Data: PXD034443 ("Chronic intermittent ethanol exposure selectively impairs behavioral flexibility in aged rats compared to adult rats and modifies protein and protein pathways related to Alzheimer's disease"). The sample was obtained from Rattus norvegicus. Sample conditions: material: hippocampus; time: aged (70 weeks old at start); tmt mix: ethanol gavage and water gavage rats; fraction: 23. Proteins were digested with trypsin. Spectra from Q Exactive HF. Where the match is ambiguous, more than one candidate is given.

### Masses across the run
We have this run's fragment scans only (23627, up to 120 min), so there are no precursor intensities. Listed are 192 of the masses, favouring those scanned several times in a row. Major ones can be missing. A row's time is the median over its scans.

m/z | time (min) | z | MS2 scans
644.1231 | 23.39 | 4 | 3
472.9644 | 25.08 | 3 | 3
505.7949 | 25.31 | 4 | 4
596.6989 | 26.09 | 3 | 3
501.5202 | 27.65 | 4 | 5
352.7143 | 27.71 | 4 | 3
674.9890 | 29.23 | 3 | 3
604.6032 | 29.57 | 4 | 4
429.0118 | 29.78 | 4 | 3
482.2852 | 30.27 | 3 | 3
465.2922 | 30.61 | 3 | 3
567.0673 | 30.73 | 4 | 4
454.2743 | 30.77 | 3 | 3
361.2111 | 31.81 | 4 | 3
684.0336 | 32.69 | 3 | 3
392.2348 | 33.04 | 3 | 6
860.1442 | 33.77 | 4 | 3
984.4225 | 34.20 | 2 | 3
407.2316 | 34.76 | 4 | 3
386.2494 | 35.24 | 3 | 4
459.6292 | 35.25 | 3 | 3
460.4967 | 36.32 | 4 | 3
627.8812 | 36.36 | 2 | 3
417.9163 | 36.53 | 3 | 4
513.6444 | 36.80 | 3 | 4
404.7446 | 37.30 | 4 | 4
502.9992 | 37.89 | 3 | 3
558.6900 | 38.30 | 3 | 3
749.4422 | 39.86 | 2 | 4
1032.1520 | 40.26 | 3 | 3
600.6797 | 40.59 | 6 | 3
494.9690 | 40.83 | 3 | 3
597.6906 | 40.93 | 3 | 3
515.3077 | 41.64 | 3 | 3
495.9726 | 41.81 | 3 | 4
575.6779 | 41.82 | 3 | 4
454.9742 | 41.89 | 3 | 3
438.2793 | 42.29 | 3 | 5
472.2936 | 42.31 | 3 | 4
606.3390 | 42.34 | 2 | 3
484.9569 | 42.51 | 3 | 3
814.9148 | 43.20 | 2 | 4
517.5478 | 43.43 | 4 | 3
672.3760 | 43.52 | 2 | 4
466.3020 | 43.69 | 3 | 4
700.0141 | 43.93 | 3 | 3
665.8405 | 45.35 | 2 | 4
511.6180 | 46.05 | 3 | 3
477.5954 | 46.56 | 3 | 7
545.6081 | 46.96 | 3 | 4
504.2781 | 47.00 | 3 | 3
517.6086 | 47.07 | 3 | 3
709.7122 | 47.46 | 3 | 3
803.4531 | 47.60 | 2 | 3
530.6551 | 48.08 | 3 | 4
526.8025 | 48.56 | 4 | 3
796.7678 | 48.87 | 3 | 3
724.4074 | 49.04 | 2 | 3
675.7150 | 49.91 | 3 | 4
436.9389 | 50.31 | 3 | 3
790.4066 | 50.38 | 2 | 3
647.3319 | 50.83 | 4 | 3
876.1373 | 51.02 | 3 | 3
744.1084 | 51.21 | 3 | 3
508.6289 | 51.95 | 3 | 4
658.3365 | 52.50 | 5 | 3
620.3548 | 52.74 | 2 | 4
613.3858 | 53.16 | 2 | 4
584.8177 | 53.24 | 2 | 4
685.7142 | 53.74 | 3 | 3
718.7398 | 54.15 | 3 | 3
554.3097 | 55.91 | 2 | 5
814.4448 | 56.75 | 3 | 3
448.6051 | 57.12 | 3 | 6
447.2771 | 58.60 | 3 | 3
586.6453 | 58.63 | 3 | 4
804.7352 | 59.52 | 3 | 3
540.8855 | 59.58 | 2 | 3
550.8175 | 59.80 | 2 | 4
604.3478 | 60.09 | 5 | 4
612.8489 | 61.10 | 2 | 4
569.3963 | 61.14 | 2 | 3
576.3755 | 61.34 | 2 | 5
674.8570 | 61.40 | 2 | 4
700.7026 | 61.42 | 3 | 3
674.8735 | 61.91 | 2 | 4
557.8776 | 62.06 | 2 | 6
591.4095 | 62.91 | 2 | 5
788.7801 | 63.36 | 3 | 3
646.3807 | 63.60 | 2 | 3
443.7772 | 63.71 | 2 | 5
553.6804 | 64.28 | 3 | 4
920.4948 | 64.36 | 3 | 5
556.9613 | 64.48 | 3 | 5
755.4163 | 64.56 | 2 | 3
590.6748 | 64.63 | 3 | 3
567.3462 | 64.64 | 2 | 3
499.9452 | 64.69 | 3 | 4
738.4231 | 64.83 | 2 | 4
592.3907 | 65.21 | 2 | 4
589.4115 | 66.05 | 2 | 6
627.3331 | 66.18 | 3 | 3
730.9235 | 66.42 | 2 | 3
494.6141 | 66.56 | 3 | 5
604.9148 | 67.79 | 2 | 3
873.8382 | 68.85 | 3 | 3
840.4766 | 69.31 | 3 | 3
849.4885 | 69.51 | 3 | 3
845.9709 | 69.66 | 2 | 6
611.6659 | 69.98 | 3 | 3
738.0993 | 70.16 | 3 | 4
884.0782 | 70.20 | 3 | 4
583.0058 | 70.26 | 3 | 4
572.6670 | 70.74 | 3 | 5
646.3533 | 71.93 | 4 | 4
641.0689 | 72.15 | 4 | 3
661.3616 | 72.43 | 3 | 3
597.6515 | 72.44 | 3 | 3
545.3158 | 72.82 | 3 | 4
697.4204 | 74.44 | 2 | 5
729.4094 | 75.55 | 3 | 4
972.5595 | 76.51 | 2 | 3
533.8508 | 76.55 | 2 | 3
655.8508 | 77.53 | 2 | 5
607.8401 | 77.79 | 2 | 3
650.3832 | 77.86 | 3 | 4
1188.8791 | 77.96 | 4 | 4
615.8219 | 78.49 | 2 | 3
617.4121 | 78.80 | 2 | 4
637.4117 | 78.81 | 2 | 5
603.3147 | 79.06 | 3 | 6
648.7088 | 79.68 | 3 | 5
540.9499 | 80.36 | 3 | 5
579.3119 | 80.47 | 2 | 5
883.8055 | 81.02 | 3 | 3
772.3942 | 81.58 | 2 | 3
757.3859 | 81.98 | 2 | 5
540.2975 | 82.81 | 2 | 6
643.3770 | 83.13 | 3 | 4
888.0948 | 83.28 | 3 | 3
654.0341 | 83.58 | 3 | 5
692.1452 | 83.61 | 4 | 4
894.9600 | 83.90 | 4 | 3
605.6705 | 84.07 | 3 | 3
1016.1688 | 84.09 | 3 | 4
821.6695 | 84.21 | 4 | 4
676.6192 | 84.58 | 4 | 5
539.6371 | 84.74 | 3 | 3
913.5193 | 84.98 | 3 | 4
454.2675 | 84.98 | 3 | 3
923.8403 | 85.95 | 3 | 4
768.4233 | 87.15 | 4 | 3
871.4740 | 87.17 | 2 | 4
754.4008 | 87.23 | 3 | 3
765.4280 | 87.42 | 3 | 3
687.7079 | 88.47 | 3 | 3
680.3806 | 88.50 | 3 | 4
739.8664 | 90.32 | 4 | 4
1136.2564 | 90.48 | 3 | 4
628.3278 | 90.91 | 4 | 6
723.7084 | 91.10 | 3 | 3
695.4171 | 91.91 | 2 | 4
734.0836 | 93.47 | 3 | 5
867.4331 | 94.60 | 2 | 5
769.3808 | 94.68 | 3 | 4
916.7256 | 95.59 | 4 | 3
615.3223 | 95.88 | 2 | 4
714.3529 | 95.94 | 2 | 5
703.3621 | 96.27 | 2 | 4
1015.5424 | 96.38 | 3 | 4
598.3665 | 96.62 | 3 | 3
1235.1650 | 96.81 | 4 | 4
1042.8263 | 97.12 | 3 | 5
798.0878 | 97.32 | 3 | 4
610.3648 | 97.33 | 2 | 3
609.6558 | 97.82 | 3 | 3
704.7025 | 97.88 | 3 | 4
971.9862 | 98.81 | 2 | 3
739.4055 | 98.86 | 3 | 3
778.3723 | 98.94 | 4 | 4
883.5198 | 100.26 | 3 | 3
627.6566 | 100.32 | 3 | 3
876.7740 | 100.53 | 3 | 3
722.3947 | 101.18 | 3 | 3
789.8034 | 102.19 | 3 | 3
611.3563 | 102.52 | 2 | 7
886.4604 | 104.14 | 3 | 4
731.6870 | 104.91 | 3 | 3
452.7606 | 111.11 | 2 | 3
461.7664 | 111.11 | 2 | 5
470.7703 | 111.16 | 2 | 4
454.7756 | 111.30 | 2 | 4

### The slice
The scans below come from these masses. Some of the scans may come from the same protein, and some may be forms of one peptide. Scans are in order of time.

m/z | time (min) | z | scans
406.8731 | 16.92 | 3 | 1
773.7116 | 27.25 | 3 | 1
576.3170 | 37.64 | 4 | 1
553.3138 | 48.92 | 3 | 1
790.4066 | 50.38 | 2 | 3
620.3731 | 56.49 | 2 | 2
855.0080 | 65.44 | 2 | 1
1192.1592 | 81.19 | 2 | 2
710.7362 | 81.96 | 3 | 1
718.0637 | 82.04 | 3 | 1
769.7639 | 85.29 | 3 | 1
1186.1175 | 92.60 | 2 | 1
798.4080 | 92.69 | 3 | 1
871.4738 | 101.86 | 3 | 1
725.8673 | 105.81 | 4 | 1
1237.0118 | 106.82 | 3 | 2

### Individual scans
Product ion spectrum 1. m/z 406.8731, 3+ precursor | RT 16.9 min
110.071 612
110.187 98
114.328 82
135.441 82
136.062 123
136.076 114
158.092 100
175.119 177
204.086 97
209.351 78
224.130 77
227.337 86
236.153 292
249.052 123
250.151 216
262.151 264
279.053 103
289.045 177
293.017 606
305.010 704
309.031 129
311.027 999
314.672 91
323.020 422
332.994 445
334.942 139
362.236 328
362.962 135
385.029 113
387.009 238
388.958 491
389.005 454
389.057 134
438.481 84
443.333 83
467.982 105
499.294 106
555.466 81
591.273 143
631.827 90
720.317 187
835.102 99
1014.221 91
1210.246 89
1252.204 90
Matched peaks: 175.119 y1, 262.151 y2, 591.273 y5, 720.317 y6, 362.236 b1, 499.294 b2, 250.151 b2^2+, 314.672 b3^2+, 158.092 y1-NH3, 110.071 imm. H
Assignment: [TMTpro]-GHEAEESR
Certainty: 98%

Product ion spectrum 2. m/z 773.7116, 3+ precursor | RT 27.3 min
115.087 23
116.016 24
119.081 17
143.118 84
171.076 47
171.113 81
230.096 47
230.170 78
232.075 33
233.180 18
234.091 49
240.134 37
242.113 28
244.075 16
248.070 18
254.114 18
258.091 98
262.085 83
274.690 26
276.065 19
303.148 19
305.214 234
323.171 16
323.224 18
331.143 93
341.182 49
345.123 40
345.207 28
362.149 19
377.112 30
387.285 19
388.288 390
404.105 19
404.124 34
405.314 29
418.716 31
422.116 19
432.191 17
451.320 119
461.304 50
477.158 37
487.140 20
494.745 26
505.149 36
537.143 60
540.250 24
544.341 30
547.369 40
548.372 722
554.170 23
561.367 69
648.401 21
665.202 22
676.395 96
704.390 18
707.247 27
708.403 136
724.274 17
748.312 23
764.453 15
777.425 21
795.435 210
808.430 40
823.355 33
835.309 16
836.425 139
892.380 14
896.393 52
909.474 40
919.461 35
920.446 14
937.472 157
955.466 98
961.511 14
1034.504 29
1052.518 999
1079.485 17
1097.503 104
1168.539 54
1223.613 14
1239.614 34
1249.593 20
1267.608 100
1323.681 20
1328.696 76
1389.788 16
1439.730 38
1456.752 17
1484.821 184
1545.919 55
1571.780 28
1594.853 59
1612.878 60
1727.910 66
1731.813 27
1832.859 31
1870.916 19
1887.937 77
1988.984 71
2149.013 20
Matched peaks: 451.320 y1, 548.372 y2, 274.690 y2^2+, 708.403 y3, 795.435 y4, 955.466 y5, 1052.518 y6, 1484.821 y7, 1612.878 y8, 1727.910 y9, 1887.937 y10, 1988.984 y11, 2149.013 y12, 171.113 b2, 331.143 b3, 432.191 b4, 707.247 b6, 835.309 b7, 1267.608 b8, 777.425 y4-H2O, 1034.504 y6-H2O, 1870.916 y10-NH3, 1249.593 b8-H2O, 143.118 a2, 303.148 a3, 1239.614 a8, 230.096 internal PC[Carbamidomethyl]-CO, 232.075 internal AC[Carbamidomethyl], 234.091 internal C[Carbamidomethyl]T-CO, 244.075 internal C[Carbamidomethyl]T-H2O, 248.070 internal C[Carbamidomethyl]S, 258.091 internal PC[Carbamidomethyl], 262.085 internal C[Carbamidomethyl]T, 276.065 internal C[Carbamidomethyl]D, 345.123 internal PC[Carbamidomethyl]S, 377.112 internal TC[Carbamidomethyl]D, 404.105 internal C[Carbamidomethyl]TC[Carbamidomethyl]-H2O, 404.124 internal C[Carbamidomethyl]DQ, 422.116 internal C[Carbamidomethyl]TC[Carbamidomethyl], 537.143 internal C[Carbamidomethyl]TC[Carbamidomethyl]D, 561.367 internal QK[TMTpro], 676.395 internal DQK[TMTpro], 836.425 internal C[Carbamidomethyl]DQK[TMTpro], 305.214 cleaved tag
Assignment: VAC[Carbamidomethyl]TC[Carbamidomethyl]DQK[TMTpro]PC[Carbamidomethyl]SC[Carbamidomethyl]PK[TMTpro]
Certainty: 99%

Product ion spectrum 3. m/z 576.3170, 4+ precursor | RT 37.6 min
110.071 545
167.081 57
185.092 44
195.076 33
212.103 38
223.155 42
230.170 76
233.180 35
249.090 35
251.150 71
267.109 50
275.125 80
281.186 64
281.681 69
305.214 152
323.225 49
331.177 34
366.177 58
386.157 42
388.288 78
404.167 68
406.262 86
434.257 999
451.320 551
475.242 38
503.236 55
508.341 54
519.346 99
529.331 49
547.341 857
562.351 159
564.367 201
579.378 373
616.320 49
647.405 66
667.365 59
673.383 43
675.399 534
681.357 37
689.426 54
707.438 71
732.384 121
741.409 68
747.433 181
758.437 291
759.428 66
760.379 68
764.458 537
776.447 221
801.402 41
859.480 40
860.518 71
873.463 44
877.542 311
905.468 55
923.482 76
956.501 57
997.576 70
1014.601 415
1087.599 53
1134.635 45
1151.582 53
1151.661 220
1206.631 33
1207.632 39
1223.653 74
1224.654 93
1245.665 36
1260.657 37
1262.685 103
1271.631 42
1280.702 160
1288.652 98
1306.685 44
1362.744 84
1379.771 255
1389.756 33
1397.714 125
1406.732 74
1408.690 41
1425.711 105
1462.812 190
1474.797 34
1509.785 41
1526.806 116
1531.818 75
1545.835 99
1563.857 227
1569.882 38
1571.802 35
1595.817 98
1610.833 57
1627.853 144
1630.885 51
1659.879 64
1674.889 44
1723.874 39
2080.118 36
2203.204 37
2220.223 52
Matched peaks: 451.320 y1, 579.378 y2, 707.438 y3, 764.458 y4, 877.542 y5, 1014.601 y6, 1151.661 y7, 1280.702 y8, 1379.771 y9, 1526.806 y10, 1627.853 y11, 434.257 b1, 547.341 b2, 675.399 b3, 776.447 b4, 923.482 b5, 1288.652 b8, 1425.711 b9, 1595.817 b11, 1723.874 b12, 562.351 y2-NH3, 281.681 y2-NH3^2+, 689.426 y3-H2O, 747.433 y4-NH3, 860.518 y5-NH3, 997.576 y6-NH3, 1134.635 y7-NH3, 1262.685 y8-H2O, 1362.744 y9-NH3, 1462.812 y10-CH4SO, 1509.785 y10-NH3, 1563.857 y11-CH4SO, 1610.833 y11-NH3, 529.331 b2-H2O, 758.437 b4-H2O, 859.480 b5-CH4SO, 905.468 b5-H2O, 1087.599 b7-CH4SO, 1224.654 b8-CH4SO, 1271.631 b8-NH3, 1408.690 b9-NH3, 1474.797 b10-CH4SO, 1531.818 b11-CH4SO, 1659.879 b12-CH4SO, 406.262 a1, 519.346 a2, 647.405 a3, 1260.657 a8, 1397.714 a9, 223.155 internal HL-CO, 249.090 internal TM[Oxidation], 251.150 internal HL, 267.109 internal EH, 275.125 internal HH, 366.177 internal VEH, 386.157 internal EHH-H2O, 404.167 internal EHH, 503.236 internal VEHH, 110.071 imm. H, 305.214 cleaved tag
Assignment: [TMTpro]-ELQTM[Oxidation]VEHHLGQQK[TMTpro]
Certainty: 99%

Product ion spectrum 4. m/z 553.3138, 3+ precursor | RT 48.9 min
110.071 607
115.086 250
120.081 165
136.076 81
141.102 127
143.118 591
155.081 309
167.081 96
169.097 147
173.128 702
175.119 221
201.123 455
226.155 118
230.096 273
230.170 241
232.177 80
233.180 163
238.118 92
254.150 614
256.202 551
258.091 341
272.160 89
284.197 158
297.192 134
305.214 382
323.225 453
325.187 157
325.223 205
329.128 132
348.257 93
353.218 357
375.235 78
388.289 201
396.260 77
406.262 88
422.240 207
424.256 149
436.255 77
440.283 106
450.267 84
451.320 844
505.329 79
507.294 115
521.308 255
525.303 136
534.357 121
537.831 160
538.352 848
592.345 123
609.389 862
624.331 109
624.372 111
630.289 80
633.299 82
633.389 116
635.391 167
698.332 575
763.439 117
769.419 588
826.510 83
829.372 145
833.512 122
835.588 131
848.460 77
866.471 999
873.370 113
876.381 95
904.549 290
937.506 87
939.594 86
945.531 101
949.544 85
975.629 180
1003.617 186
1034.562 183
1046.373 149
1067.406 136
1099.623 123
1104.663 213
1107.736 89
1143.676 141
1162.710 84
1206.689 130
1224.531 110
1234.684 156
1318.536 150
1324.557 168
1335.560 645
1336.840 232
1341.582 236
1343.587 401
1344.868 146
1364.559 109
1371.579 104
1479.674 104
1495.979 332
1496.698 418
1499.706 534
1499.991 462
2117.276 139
Matched peaks: 451.320 y1, 538.352 y2, 609.389 y3, 769.419 y4, 866.471 y5, 937.506 y6, 1034.562 y7, 201.123 b2, 272.160 b3, 525.303 b6, 624.372 b7, 848.460 y5-H2O, 254.150 b3-H2O, 507.294 b6-H2O, 173.128 a2, 325.187 internal VAPG, 329.128 internal APC[Carbamidomethyl], 353.218 internal PGVV, 450.267 internal PGVVP, 521.308 internal PGVVPA, 305.214 cleaved tag
Assignment: TVAPGVVPAPC[Carbamidomethyl]ASK[TMTpro]
Certainty: 99%

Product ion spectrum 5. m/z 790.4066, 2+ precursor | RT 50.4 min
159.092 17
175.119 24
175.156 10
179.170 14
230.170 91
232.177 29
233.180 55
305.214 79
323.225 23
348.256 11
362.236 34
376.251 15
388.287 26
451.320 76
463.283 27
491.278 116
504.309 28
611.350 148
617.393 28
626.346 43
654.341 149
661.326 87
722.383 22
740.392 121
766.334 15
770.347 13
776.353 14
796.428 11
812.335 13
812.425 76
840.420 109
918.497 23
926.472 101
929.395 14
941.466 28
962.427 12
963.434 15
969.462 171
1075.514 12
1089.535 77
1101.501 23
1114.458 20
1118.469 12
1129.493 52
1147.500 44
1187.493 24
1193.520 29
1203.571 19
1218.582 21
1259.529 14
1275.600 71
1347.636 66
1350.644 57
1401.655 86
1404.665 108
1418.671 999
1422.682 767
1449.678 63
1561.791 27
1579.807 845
Matched peaks: 451.320 y1, 611.350 y2, 740.392 y3, 926.472 y4, 1089.535 y5, 1218.582 y6, 362.236 b1, 491.278 b2, 654.341 b3, 840.420 b4, 969.462 b5, 1129.493 b6, 722.383 y3-H2O, 463.283 a2, 626.346 a3, 812.425 a4, 941.466 a5, 1101.501 a6, 1579.807 precursor, 159.092 imm. W, 305.214 cleaved tag
Assignment: [TMTpro]-GEYWEC[Carbamidomethyl]K[TMTpro]
Certainty: 99%

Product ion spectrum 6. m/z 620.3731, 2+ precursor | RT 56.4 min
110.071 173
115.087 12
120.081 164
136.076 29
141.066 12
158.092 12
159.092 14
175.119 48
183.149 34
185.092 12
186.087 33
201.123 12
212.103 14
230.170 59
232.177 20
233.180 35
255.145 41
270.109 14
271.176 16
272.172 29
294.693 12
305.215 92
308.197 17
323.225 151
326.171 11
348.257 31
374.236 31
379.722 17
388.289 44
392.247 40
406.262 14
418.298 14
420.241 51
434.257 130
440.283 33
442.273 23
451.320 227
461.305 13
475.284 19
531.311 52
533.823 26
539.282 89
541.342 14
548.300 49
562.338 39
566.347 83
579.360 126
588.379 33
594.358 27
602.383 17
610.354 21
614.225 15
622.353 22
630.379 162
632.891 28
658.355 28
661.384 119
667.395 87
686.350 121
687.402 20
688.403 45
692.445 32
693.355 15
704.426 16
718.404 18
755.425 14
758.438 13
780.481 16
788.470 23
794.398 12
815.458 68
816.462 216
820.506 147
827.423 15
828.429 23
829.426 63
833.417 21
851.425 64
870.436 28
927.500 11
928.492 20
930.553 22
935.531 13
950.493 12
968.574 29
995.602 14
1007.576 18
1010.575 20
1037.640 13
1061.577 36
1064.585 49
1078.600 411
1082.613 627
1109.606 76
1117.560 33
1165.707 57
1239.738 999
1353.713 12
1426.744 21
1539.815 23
Matched peaks: 175.119 y1, 272.172 y2, 579.360 y5, 692.445 y6, 820.506 y7, 420.241 b1, 548.300 b2, 661.384 b3, 758.438 b4, 968.574 b6, 158.092 y1-NH3, 255.145 y2-NH3, 562.338 y5-NH3, 392.247 a1, 1239.738 precursor, 305.215 cleaved tag
Assignment: [TMTpro]-DQLPPLPR
Certainty: 90%

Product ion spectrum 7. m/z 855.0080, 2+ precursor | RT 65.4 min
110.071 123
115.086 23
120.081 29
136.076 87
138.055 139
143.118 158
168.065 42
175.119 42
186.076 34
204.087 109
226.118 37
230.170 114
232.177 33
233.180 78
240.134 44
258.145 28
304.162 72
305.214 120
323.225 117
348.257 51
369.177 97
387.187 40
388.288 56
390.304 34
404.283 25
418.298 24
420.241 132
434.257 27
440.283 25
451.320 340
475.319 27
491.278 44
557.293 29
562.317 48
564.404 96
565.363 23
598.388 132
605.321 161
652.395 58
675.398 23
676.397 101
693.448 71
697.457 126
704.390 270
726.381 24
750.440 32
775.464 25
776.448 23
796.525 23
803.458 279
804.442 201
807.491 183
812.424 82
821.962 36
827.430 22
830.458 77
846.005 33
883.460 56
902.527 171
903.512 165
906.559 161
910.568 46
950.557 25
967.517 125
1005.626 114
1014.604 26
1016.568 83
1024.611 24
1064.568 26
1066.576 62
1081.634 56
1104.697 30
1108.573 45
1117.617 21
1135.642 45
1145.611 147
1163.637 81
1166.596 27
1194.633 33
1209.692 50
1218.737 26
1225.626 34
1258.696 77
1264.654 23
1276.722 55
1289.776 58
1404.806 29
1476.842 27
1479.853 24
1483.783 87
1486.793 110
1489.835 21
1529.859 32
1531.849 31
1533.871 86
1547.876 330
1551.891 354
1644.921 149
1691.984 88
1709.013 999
Matched peaks: 451.320 y1, 564.404 y2, 693.448 y3, 807.491 y4, 906.559 y5, 1005.626 y6, 1104.697 y7, 1218.737 y8, 1289.776 y9, 420.241 b1, 491.278 b2, 605.321 b3, 704.390 b4, 803.458 b5, 902.527 b6, 1016.568 b7, 1145.611 b8, 1258.696 b9, 676.397 a4, 775.464 a5, 1117.617 a8, 846.005 precursor-H2O^2+, 1709.013 precursor, 305.214 cleaved tag
Assignment: [TMTpro]-DANVVVNELK[TMTpro]
Certainty: 99%
Likely co-fragmented peptide: [TMTpro]-EQLEVYQSLGPQAC[Carbamidomethyl]SNK[TMTpro], charge 3, m/z 853.78; its peaks: 562.317 b2, 565.363 y2, 652.395 y3, 675.398 b3, 804.442 b4, 812.424 y4, 883.460 y5, 903.512 b5, 1066.576 b6, 1108.573 y7, 1194.633 b7

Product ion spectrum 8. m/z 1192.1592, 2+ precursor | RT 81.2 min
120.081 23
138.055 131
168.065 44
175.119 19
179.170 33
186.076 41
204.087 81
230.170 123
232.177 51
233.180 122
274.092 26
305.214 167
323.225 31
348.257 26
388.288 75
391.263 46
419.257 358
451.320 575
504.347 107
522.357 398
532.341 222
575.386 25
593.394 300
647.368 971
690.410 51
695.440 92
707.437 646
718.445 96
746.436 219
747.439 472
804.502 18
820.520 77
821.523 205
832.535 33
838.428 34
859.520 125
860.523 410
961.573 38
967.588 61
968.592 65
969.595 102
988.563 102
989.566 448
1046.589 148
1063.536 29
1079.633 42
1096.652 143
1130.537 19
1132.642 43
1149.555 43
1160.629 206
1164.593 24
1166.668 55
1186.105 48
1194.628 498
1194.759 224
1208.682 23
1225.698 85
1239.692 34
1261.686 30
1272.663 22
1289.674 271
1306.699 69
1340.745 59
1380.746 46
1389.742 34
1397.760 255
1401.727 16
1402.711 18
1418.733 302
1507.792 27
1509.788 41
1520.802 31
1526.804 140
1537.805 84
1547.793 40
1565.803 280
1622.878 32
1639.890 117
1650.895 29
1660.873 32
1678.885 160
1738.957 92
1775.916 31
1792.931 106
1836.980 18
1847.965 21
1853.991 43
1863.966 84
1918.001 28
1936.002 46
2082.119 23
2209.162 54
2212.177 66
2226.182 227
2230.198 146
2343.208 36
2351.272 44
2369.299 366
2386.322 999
Matched peaks: 451.320 y1, 522.357 y2, 593.394 y3, 707.437 y4, 820.520 y5, 967.588 y6, 419.257 b1, 532.341 b2, 647.368 b3, 746.436 b4, 859.520 b5, 988.563 b6, 575.386 y3-H2O, 690.410 y4-NH3, 391.263 a1, 504.347 a2, 718.445 a4, 120.081 imm. F, 305.214 cleaved tag, 968.592 y6 isotope
Assignment: [TMTpro]-NIDVLEGNEQFINAAK[TMTpro]
Certainty: 99%

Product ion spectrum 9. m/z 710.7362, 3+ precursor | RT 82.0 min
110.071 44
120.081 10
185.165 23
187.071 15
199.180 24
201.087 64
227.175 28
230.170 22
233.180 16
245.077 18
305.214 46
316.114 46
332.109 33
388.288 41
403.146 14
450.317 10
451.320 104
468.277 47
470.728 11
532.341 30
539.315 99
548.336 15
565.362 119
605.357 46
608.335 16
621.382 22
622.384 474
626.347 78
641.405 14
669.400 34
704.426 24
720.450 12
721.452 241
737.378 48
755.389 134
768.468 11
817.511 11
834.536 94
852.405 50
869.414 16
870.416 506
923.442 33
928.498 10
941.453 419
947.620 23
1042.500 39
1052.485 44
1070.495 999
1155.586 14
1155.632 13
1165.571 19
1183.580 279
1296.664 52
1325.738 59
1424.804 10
Matched peaks: 451.320 y1, 565.362 y2, 622.384 y3, 721.452 y4, 834.536 y5, 947.620 y6, 468.277 b1, 539.315 b2, 626.347 b3, 755.389 b4, 870.416 b5, 941.453 b6, 1070.495 b7, 1183.580 b8, 1296.664 b9, 548.336 y2-NH3, 605.357 y3-NH3, 704.426 y4-NH3, 817.511 y5-NH3, 608.335 b3-H2O, 737.378 b4-H2O, 852.405 b5-H2O, 923.442 b6-H2O, 1052.485 b7-H2O, 1165.571 b8-H2O, 1042.500 a7, 1155.586 a8, 187.071 internal DA, 199.180 internal LL-CO, 201.087 internal AE, 227.175 internal LL, 245.077 internal ED, 316.114 internal EDA, 332.109 internal SED, 403.146 internal ASED, 305.214 cleaved tag
Assignment: [TMTpro]-YASEDAELLLVGNK[TMTpro]
Certainty: 99%

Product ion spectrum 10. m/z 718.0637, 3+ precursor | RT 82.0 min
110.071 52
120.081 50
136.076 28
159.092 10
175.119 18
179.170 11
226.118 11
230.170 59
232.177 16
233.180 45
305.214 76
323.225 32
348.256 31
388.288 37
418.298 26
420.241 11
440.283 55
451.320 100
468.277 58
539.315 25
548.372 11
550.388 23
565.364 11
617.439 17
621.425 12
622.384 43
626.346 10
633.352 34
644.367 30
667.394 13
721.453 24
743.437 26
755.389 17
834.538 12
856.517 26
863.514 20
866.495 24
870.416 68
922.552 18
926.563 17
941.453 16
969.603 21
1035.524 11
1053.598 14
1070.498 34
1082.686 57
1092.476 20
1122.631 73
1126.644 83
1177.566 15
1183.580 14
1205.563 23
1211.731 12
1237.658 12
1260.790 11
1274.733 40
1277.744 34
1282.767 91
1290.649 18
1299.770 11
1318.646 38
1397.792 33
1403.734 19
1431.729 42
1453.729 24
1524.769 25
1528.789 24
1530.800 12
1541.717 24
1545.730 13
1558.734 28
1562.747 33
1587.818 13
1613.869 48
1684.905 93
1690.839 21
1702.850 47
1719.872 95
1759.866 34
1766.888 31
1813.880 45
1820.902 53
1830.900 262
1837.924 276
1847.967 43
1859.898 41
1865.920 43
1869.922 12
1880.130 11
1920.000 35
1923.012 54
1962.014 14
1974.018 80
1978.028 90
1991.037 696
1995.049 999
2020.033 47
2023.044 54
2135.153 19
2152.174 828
Matched peaks: -
Assignment: unassigned

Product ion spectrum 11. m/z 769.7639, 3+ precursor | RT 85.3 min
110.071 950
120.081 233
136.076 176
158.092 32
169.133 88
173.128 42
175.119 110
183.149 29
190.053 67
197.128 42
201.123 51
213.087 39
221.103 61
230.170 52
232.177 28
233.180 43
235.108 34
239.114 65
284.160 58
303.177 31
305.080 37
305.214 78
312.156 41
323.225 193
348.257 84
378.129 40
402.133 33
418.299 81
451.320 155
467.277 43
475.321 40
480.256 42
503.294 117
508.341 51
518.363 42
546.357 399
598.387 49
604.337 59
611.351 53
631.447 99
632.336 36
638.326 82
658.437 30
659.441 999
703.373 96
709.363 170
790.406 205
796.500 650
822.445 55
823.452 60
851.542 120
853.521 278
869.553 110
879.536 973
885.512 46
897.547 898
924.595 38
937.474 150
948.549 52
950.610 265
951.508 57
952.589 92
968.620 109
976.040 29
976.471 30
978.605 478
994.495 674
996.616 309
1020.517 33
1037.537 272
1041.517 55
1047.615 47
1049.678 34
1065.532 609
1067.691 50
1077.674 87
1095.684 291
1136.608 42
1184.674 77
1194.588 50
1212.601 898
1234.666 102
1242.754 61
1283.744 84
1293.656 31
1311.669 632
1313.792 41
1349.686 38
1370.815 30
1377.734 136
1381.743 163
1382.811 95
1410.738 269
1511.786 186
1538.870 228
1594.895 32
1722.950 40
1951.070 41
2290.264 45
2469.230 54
Matched peaks: 175.119 y1, 303.177 y3, 503.294 y5, 632.336 y6, 703.373 y7, 790.406 y8, 937.474 y9, 994.495 y10, 1065.532 y11, 1212.601 y12, 1311.669 y13, 1410.738 y14, 1511.786 y15, 418.299 b1, 475.321 b2, 546.357 b3, 659.441 b4, 796.500 b5, 897.547 b6, 996.616 b7, 1095.684 b8, 1242.754 b9, 1313.792 b10, 1370.815 b11, 158.092 y1-NH3, 1194.588 y12-H2O, 1293.656 y13-H2O, 879.536 b6-H2O, 978.605 b7-H2O, 1077.674 b8-H2O, 518.363 a3, 631.447 a4, 869.553 a6, 968.620 a7, 1067.691 a8, 173.128 internal TV-CO, 201.123 internal TV, 221.103 internal HT-H2O, 235.108 internal FS, 239.114 internal HT, 110.071 imm. H, 120.081 imm. F, 305.214 cleaved tag
Assignment: [TMTpro]-IGAIHTVVFAGFSAESLAGR
Certainty: 99%

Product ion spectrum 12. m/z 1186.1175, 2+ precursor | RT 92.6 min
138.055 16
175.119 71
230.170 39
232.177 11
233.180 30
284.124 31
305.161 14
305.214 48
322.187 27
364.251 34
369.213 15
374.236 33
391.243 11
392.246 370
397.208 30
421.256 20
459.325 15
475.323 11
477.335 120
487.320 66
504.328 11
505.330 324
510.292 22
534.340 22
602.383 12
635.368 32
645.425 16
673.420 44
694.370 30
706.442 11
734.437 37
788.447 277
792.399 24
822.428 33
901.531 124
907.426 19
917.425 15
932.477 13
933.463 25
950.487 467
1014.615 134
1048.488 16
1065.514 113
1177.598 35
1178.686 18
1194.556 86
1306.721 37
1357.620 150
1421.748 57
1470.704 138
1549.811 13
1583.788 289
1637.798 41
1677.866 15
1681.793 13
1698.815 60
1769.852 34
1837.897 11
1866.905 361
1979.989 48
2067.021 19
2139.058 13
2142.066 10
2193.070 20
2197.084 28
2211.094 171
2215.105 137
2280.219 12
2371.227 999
Matched peaks: 175.119 y1, 322.187 y2, 421.256 y3, 534.340 y4, 694.370 y5, 822.428 y6, 950.487 y7, 1065.514 y8, 1194.556 y9, 1357.620 y10, 1470.704 y11, 1583.788 y12, 792.399 y12^2+, 1698.815 y13, 1769.852 y14, 1866.905 y15, 1979.989 y16, 392.246 b1, 505.330 b2, 602.383 b3, 673.420 b4, 788.447 b5, 901.531 b6, 1014.615 b7, 1306.721 b9, 1421.748 b10, 1549.811 b11, 1677.866 b12, 1837.897 b13, 305.161 y2-NH3, 933.463 y7-NH3, 1048.488 y8-NH3, 1681.793 y13-NH3, 487.320 b2-H2O, 364.251 a1, 477.335 a2, 645.425 a4, 1177.598 precursor-NH3^2+, 2371.227 precursor, 284.124 internal PAD, 397.208 internal LPAD, 510.292 internal PADIL, 305.214 cleaved tag
Assignment: [TMTpro]-SLPADILYEDQQC[Carbamidomethyl]LVFR
Certainty: 99%

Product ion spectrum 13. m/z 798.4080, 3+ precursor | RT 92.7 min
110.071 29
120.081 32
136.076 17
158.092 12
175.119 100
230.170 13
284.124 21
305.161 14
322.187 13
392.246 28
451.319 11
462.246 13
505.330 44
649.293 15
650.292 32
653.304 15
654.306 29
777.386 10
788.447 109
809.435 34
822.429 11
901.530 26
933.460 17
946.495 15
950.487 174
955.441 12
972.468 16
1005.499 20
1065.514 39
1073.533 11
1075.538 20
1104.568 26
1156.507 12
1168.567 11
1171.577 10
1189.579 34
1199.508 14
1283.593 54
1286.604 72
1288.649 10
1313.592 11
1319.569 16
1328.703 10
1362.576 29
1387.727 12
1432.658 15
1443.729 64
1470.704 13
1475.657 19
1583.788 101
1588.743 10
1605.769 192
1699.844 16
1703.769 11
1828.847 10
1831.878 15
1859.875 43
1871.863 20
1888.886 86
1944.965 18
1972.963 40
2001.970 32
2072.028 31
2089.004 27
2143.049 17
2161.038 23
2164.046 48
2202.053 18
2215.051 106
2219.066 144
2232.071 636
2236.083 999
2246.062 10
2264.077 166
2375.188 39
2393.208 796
Against scan 12, this peptide measures about 21.98 Da heavier. The peaks in common include that scan's b2, b5, b6, y1, y2, y6, y7 and y8. Shifted by that mass: that scan's b9 to 1328.703, b10 to 1443.729, b12 to 1699.844, b13 to 1859.875, y12 to 1605.769.
Matched peaks: 175.119 y1, 322.187 y2, 822.429 y6, 950.487 y7, 1065.514 y8, 1605.769 y12, 1888.886 y15, 2001.970 y16, 392.246 b1, 505.330 b2, 788.447 b5, 901.530 b6, 1328.703 b9, 1443.729 b10, 1699.844 b12, 1859.875 b13, 1972.963 b14, 2072.028 b15, 158.092 y1-NH3, 305.161 y2-NH3, 933.460 y7-NH3, 1199.508 y9-NH3, 1362.576 y10-NH3, 1475.657 y11-NH3, 1588.743 y12-NH3, 1703.769 y13-NH3, 1871.863 y15-NH3, 2202.053 b16-NH3, 1831.878 a13, 1944.965 a14, 2393.208 precursor, 284.124 internal PAD, 120.081 imm. F, 136.076 imm. Y
Assignment: [TMTpro]-SLPADILYEDQQC[Carbamidomethyl]LVFR + a sodium ion in place of a proton (+21.982 Da) (site open)
Certainty: 90%

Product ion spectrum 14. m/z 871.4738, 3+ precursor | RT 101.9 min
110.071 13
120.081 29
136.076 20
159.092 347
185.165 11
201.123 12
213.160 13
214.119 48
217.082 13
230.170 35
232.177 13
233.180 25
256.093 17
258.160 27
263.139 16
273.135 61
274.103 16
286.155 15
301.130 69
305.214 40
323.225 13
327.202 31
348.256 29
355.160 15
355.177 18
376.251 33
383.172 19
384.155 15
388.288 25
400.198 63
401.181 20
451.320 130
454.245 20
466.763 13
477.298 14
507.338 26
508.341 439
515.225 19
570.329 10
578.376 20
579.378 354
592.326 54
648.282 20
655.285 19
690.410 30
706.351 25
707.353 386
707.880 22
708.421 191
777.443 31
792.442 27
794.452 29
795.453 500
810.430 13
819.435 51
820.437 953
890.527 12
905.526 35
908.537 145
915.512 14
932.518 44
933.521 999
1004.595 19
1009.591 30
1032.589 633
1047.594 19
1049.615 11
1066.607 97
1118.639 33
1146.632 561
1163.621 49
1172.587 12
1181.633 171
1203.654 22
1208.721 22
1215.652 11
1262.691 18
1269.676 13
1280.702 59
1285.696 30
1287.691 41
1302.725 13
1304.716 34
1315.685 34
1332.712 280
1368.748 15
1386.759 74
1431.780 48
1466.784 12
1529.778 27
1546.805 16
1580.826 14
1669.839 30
Matched peaks: 451.320 y1, 508.341 y2, 579.378 y3, 708.421 y4, 795.453 y5, 908.537 y6, 1009.591 y7, 1066.607 y8, 1181.633 y9, 1280.702 y10, 1466.784 y11, 1580.826 y12, 376.251 b1, 477.298 b2, 592.326 b3, 707.353 b4, 820.437 b5, 933.521 b6, 1032.589 b7, 1146.632 b8, 1332.712 b9, 1431.780 b10, 1546.805 b11, 690.410 y4-H2O, 777.443 y5-H2O, 890.527 y6-H2O, 1163.621 y9-H2O, 1262.691 y10-H2O, 915.512 b6-H2O, 1315.685 b9-NH3, 1529.778 b11-NH3, 348.256 a1, 792.442 a5, 905.526 a6, 1004.595 a7, 1118.639 a8, 1304.716 a9, 185.165 internal IV-CO, 201.123 internal LS, 213.160 internal IV, 214.119 internal VN, 217.082 internal TD, 256.093 internal N[Deamidated]GT-H2O, 258.160 internal WV-CO, 273.135 internal NW-CO, 274.103 internal N[Deamidated]GT, 286.155 internal WV, 301.130 internal NW, 327.202 internal IVN, 400.198 internal VNW, 401.181 internal WVN[Deamidated], 515.225 internal NWVN[Deamidated], 159.092 imm. W, 305.214 cleaved tag
Assignment: [TMTpro]-ATDDIIVNWVN[Deamidated]GTLSEAGK[TMTpro]
Certainty: 99%

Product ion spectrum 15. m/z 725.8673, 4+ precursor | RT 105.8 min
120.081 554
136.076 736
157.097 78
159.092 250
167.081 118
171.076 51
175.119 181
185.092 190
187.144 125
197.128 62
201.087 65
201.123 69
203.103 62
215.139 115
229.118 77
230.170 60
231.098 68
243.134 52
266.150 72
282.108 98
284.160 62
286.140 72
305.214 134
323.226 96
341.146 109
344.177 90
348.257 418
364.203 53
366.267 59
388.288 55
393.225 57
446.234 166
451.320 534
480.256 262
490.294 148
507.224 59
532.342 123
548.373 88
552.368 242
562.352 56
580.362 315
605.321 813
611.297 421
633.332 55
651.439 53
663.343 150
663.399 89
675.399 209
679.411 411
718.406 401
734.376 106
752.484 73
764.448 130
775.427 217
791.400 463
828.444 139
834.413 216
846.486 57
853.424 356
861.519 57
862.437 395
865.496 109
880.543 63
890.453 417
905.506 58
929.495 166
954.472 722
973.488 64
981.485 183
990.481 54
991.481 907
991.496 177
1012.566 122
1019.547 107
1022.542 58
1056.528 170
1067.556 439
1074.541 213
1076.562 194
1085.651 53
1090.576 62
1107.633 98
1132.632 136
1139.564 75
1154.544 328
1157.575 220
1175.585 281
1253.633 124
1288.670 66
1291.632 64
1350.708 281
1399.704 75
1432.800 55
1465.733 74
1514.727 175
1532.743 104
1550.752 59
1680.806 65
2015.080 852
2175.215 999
Matched peaks: 175.119 y1, 393.225 y3, 480.256 y4, 611.297 y5, 853.424 y7, 954.472 y8, 1067.556 y9, 1350.708 y12, 1465.733 y13, 490.294 b2, 605.321 b3, 718.406 b4, 775.427 b5, 890.453 b6, 991.496 b7, 1550.752 b12, 1139.564 y21-H2O^2+, 973.488 b7-H2O, 1074.541 b8-H2O, 1175.585 b9-H2O, 1288.670 b10-H2O, 1532.743 b12-H2O, 266.150 internal PSV-H2O, 284.160 internal PSV, 286.140 internal DLG, 120.081 imm. F, 305.214 cleaved tag
Assignment: [TMTpro]-GQDLGDTTTLEDPSVITEIMSAFR
Certainty: 99%

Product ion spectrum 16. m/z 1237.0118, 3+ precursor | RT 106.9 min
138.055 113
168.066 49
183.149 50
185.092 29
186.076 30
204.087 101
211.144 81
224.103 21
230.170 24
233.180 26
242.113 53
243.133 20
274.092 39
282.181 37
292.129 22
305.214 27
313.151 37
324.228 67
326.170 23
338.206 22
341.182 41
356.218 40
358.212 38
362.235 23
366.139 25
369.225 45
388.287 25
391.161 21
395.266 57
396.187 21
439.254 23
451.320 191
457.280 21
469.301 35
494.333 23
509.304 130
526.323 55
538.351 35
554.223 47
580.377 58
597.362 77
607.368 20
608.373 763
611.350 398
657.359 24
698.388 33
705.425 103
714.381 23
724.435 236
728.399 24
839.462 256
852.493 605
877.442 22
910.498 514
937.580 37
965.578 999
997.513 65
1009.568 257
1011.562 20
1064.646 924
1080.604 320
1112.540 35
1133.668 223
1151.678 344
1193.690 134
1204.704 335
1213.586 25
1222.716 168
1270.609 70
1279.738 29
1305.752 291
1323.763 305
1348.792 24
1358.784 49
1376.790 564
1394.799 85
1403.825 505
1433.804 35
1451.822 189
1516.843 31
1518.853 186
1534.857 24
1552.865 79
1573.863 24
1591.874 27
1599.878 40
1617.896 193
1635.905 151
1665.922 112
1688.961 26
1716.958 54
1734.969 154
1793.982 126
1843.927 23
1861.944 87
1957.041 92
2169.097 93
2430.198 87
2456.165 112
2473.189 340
Matched peaks: 451.320 y1, 611.350 y2, 724.435 y3, 839.462 y4, 910.498 y5, 1009.568 y6, 1080.604 y7, 1193.690 y8, 1403.825 y10, 1518.853 y11, 1665.922 y12, 1793.982 y14, 1957.041 y15, 362.235 b1, 509.304 b2, 608.373 b3, 705.425 b4, 852.493 b5, 965.578 b6, 1064.646 b7, 1151.678 b8, 1222.716 b9, 1323.763 b10, 1394.799 b11, 1451.822 b12, 1552.865 b13, 1591.874 y28-H2O^2+, 1133.668 b8-H2O, 1204.704 b9-H2O, 1305.752 b10-H2O, 1376.790 b11-H2O, 1433.804 b12-H2O, 1534.857 b13-H2O, 1635.905 b14-H2O, 1734.969 b15-H2O, 580.377 a3, 937.580 a6, 183.149 internal PL-CO, 211.144 internal PL, 292.129 internal YGA, 324.228 internal PLL, 326.170 internal DPL, 358.212 internal PFL, 391.161 internal GAFD, 395.266 internal PLLA, 439.254 internal DPLL, 457.280 internal VPFL, 494.333 internal PLLAV, 305.214 cleaved tag
Assignment: [TMTpro]-GFVPFLVSATAGTTVYGAFDPLLAVADIC[Carbamidomethyl]K[TMTpro]
Certainty: 99%

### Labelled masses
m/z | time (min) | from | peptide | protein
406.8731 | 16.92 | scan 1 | [TMTpro]-GHEAEESR | Osbp
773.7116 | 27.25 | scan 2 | VAC[Carbamidomethyl]TC[Carbamidomethyl]DQK[TMTpro]PC[Carbamidomethyl]SC[Carbamidomethyl]PK[TMTpro] | Gad2
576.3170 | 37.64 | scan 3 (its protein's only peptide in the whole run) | [TMTpro]-ELQTM[Oxidation]VEHHLGQQK[TMTpro] | Ppp1r1a (rests on one peptide)
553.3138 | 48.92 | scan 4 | TVAPGVVPAPC[Carbamidomethyl]ASK[TMTpro] | Cpne7
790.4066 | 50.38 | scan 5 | [TMTpro]-GEYWEC[Carbamidomethyl]K[TMTpro] | Osbp
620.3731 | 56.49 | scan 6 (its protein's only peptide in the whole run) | [TMTpro]-DQLPPLPR | Gas2l1 (rests on one peptide)
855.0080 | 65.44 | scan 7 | [TMTpro]-DANVVVNELK[TMTpro] | Acss1
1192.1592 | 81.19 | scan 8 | [TMTpro]-NIDVLEGNEQFINAAK[TMTpro] | Trypsin (P00761) of Sus scrofa, a contaminant
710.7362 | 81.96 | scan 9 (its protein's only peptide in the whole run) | [TMTpro]-YASEDAELLLVGNK[TMTpro] | Rab12 (rests on one peptide)
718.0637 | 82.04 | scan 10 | unlabelled | -
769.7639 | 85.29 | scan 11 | [TMTpro]-IGAIHTVVFAGFSAESLAGR | Acss1
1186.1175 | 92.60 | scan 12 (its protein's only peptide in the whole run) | [TMTpro]-SLPADILYEDQQC[Carbamidomethyl]LVFR | Hint2 (rests on one peptide)
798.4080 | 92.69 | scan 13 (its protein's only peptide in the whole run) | [TMTpro]-SLPADILYEDQQC[Carbamidomethyl]LVFR with a sodium ion in place of a proton (+21.982 Da) (unlocalised) | Hint2 (rests on one peptide)
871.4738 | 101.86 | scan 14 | [TMTpro]-ATDDIIVNWVN[Deamidated]GTLSEAGK[TMTpro] | Pls3
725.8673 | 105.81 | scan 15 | [TMTpro]-GQDLGDTTTLEDPSVITEIMSAFR | Acss1
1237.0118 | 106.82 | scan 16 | [TMTpro]-GFVPFLVSATAGTTVYGAFDPLLAVADIC[Carbamidomethyl]K[TMTpro] | Gad2

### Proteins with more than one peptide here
- Scans 1 and 5: 2 peptides of Oxysterol-binding protein (Osbp, D4A9D8). These scans cover residues 668-675 and 787-793 of its 805 residues.
- Scans 2 and 16: 2 peptides of Glutamate decarboxylase 2 (Gad2, Q05683). These scans cover residues 71-84 and 326-355 of its 585 residues.
- Scans 7, 11 and 15: 3 peptides of Acetyl-coenzyme A synthetase (Acss1, D3ZZN3). These scans cover residues 181-200, 597-606 and 649-672 of its 682 residues.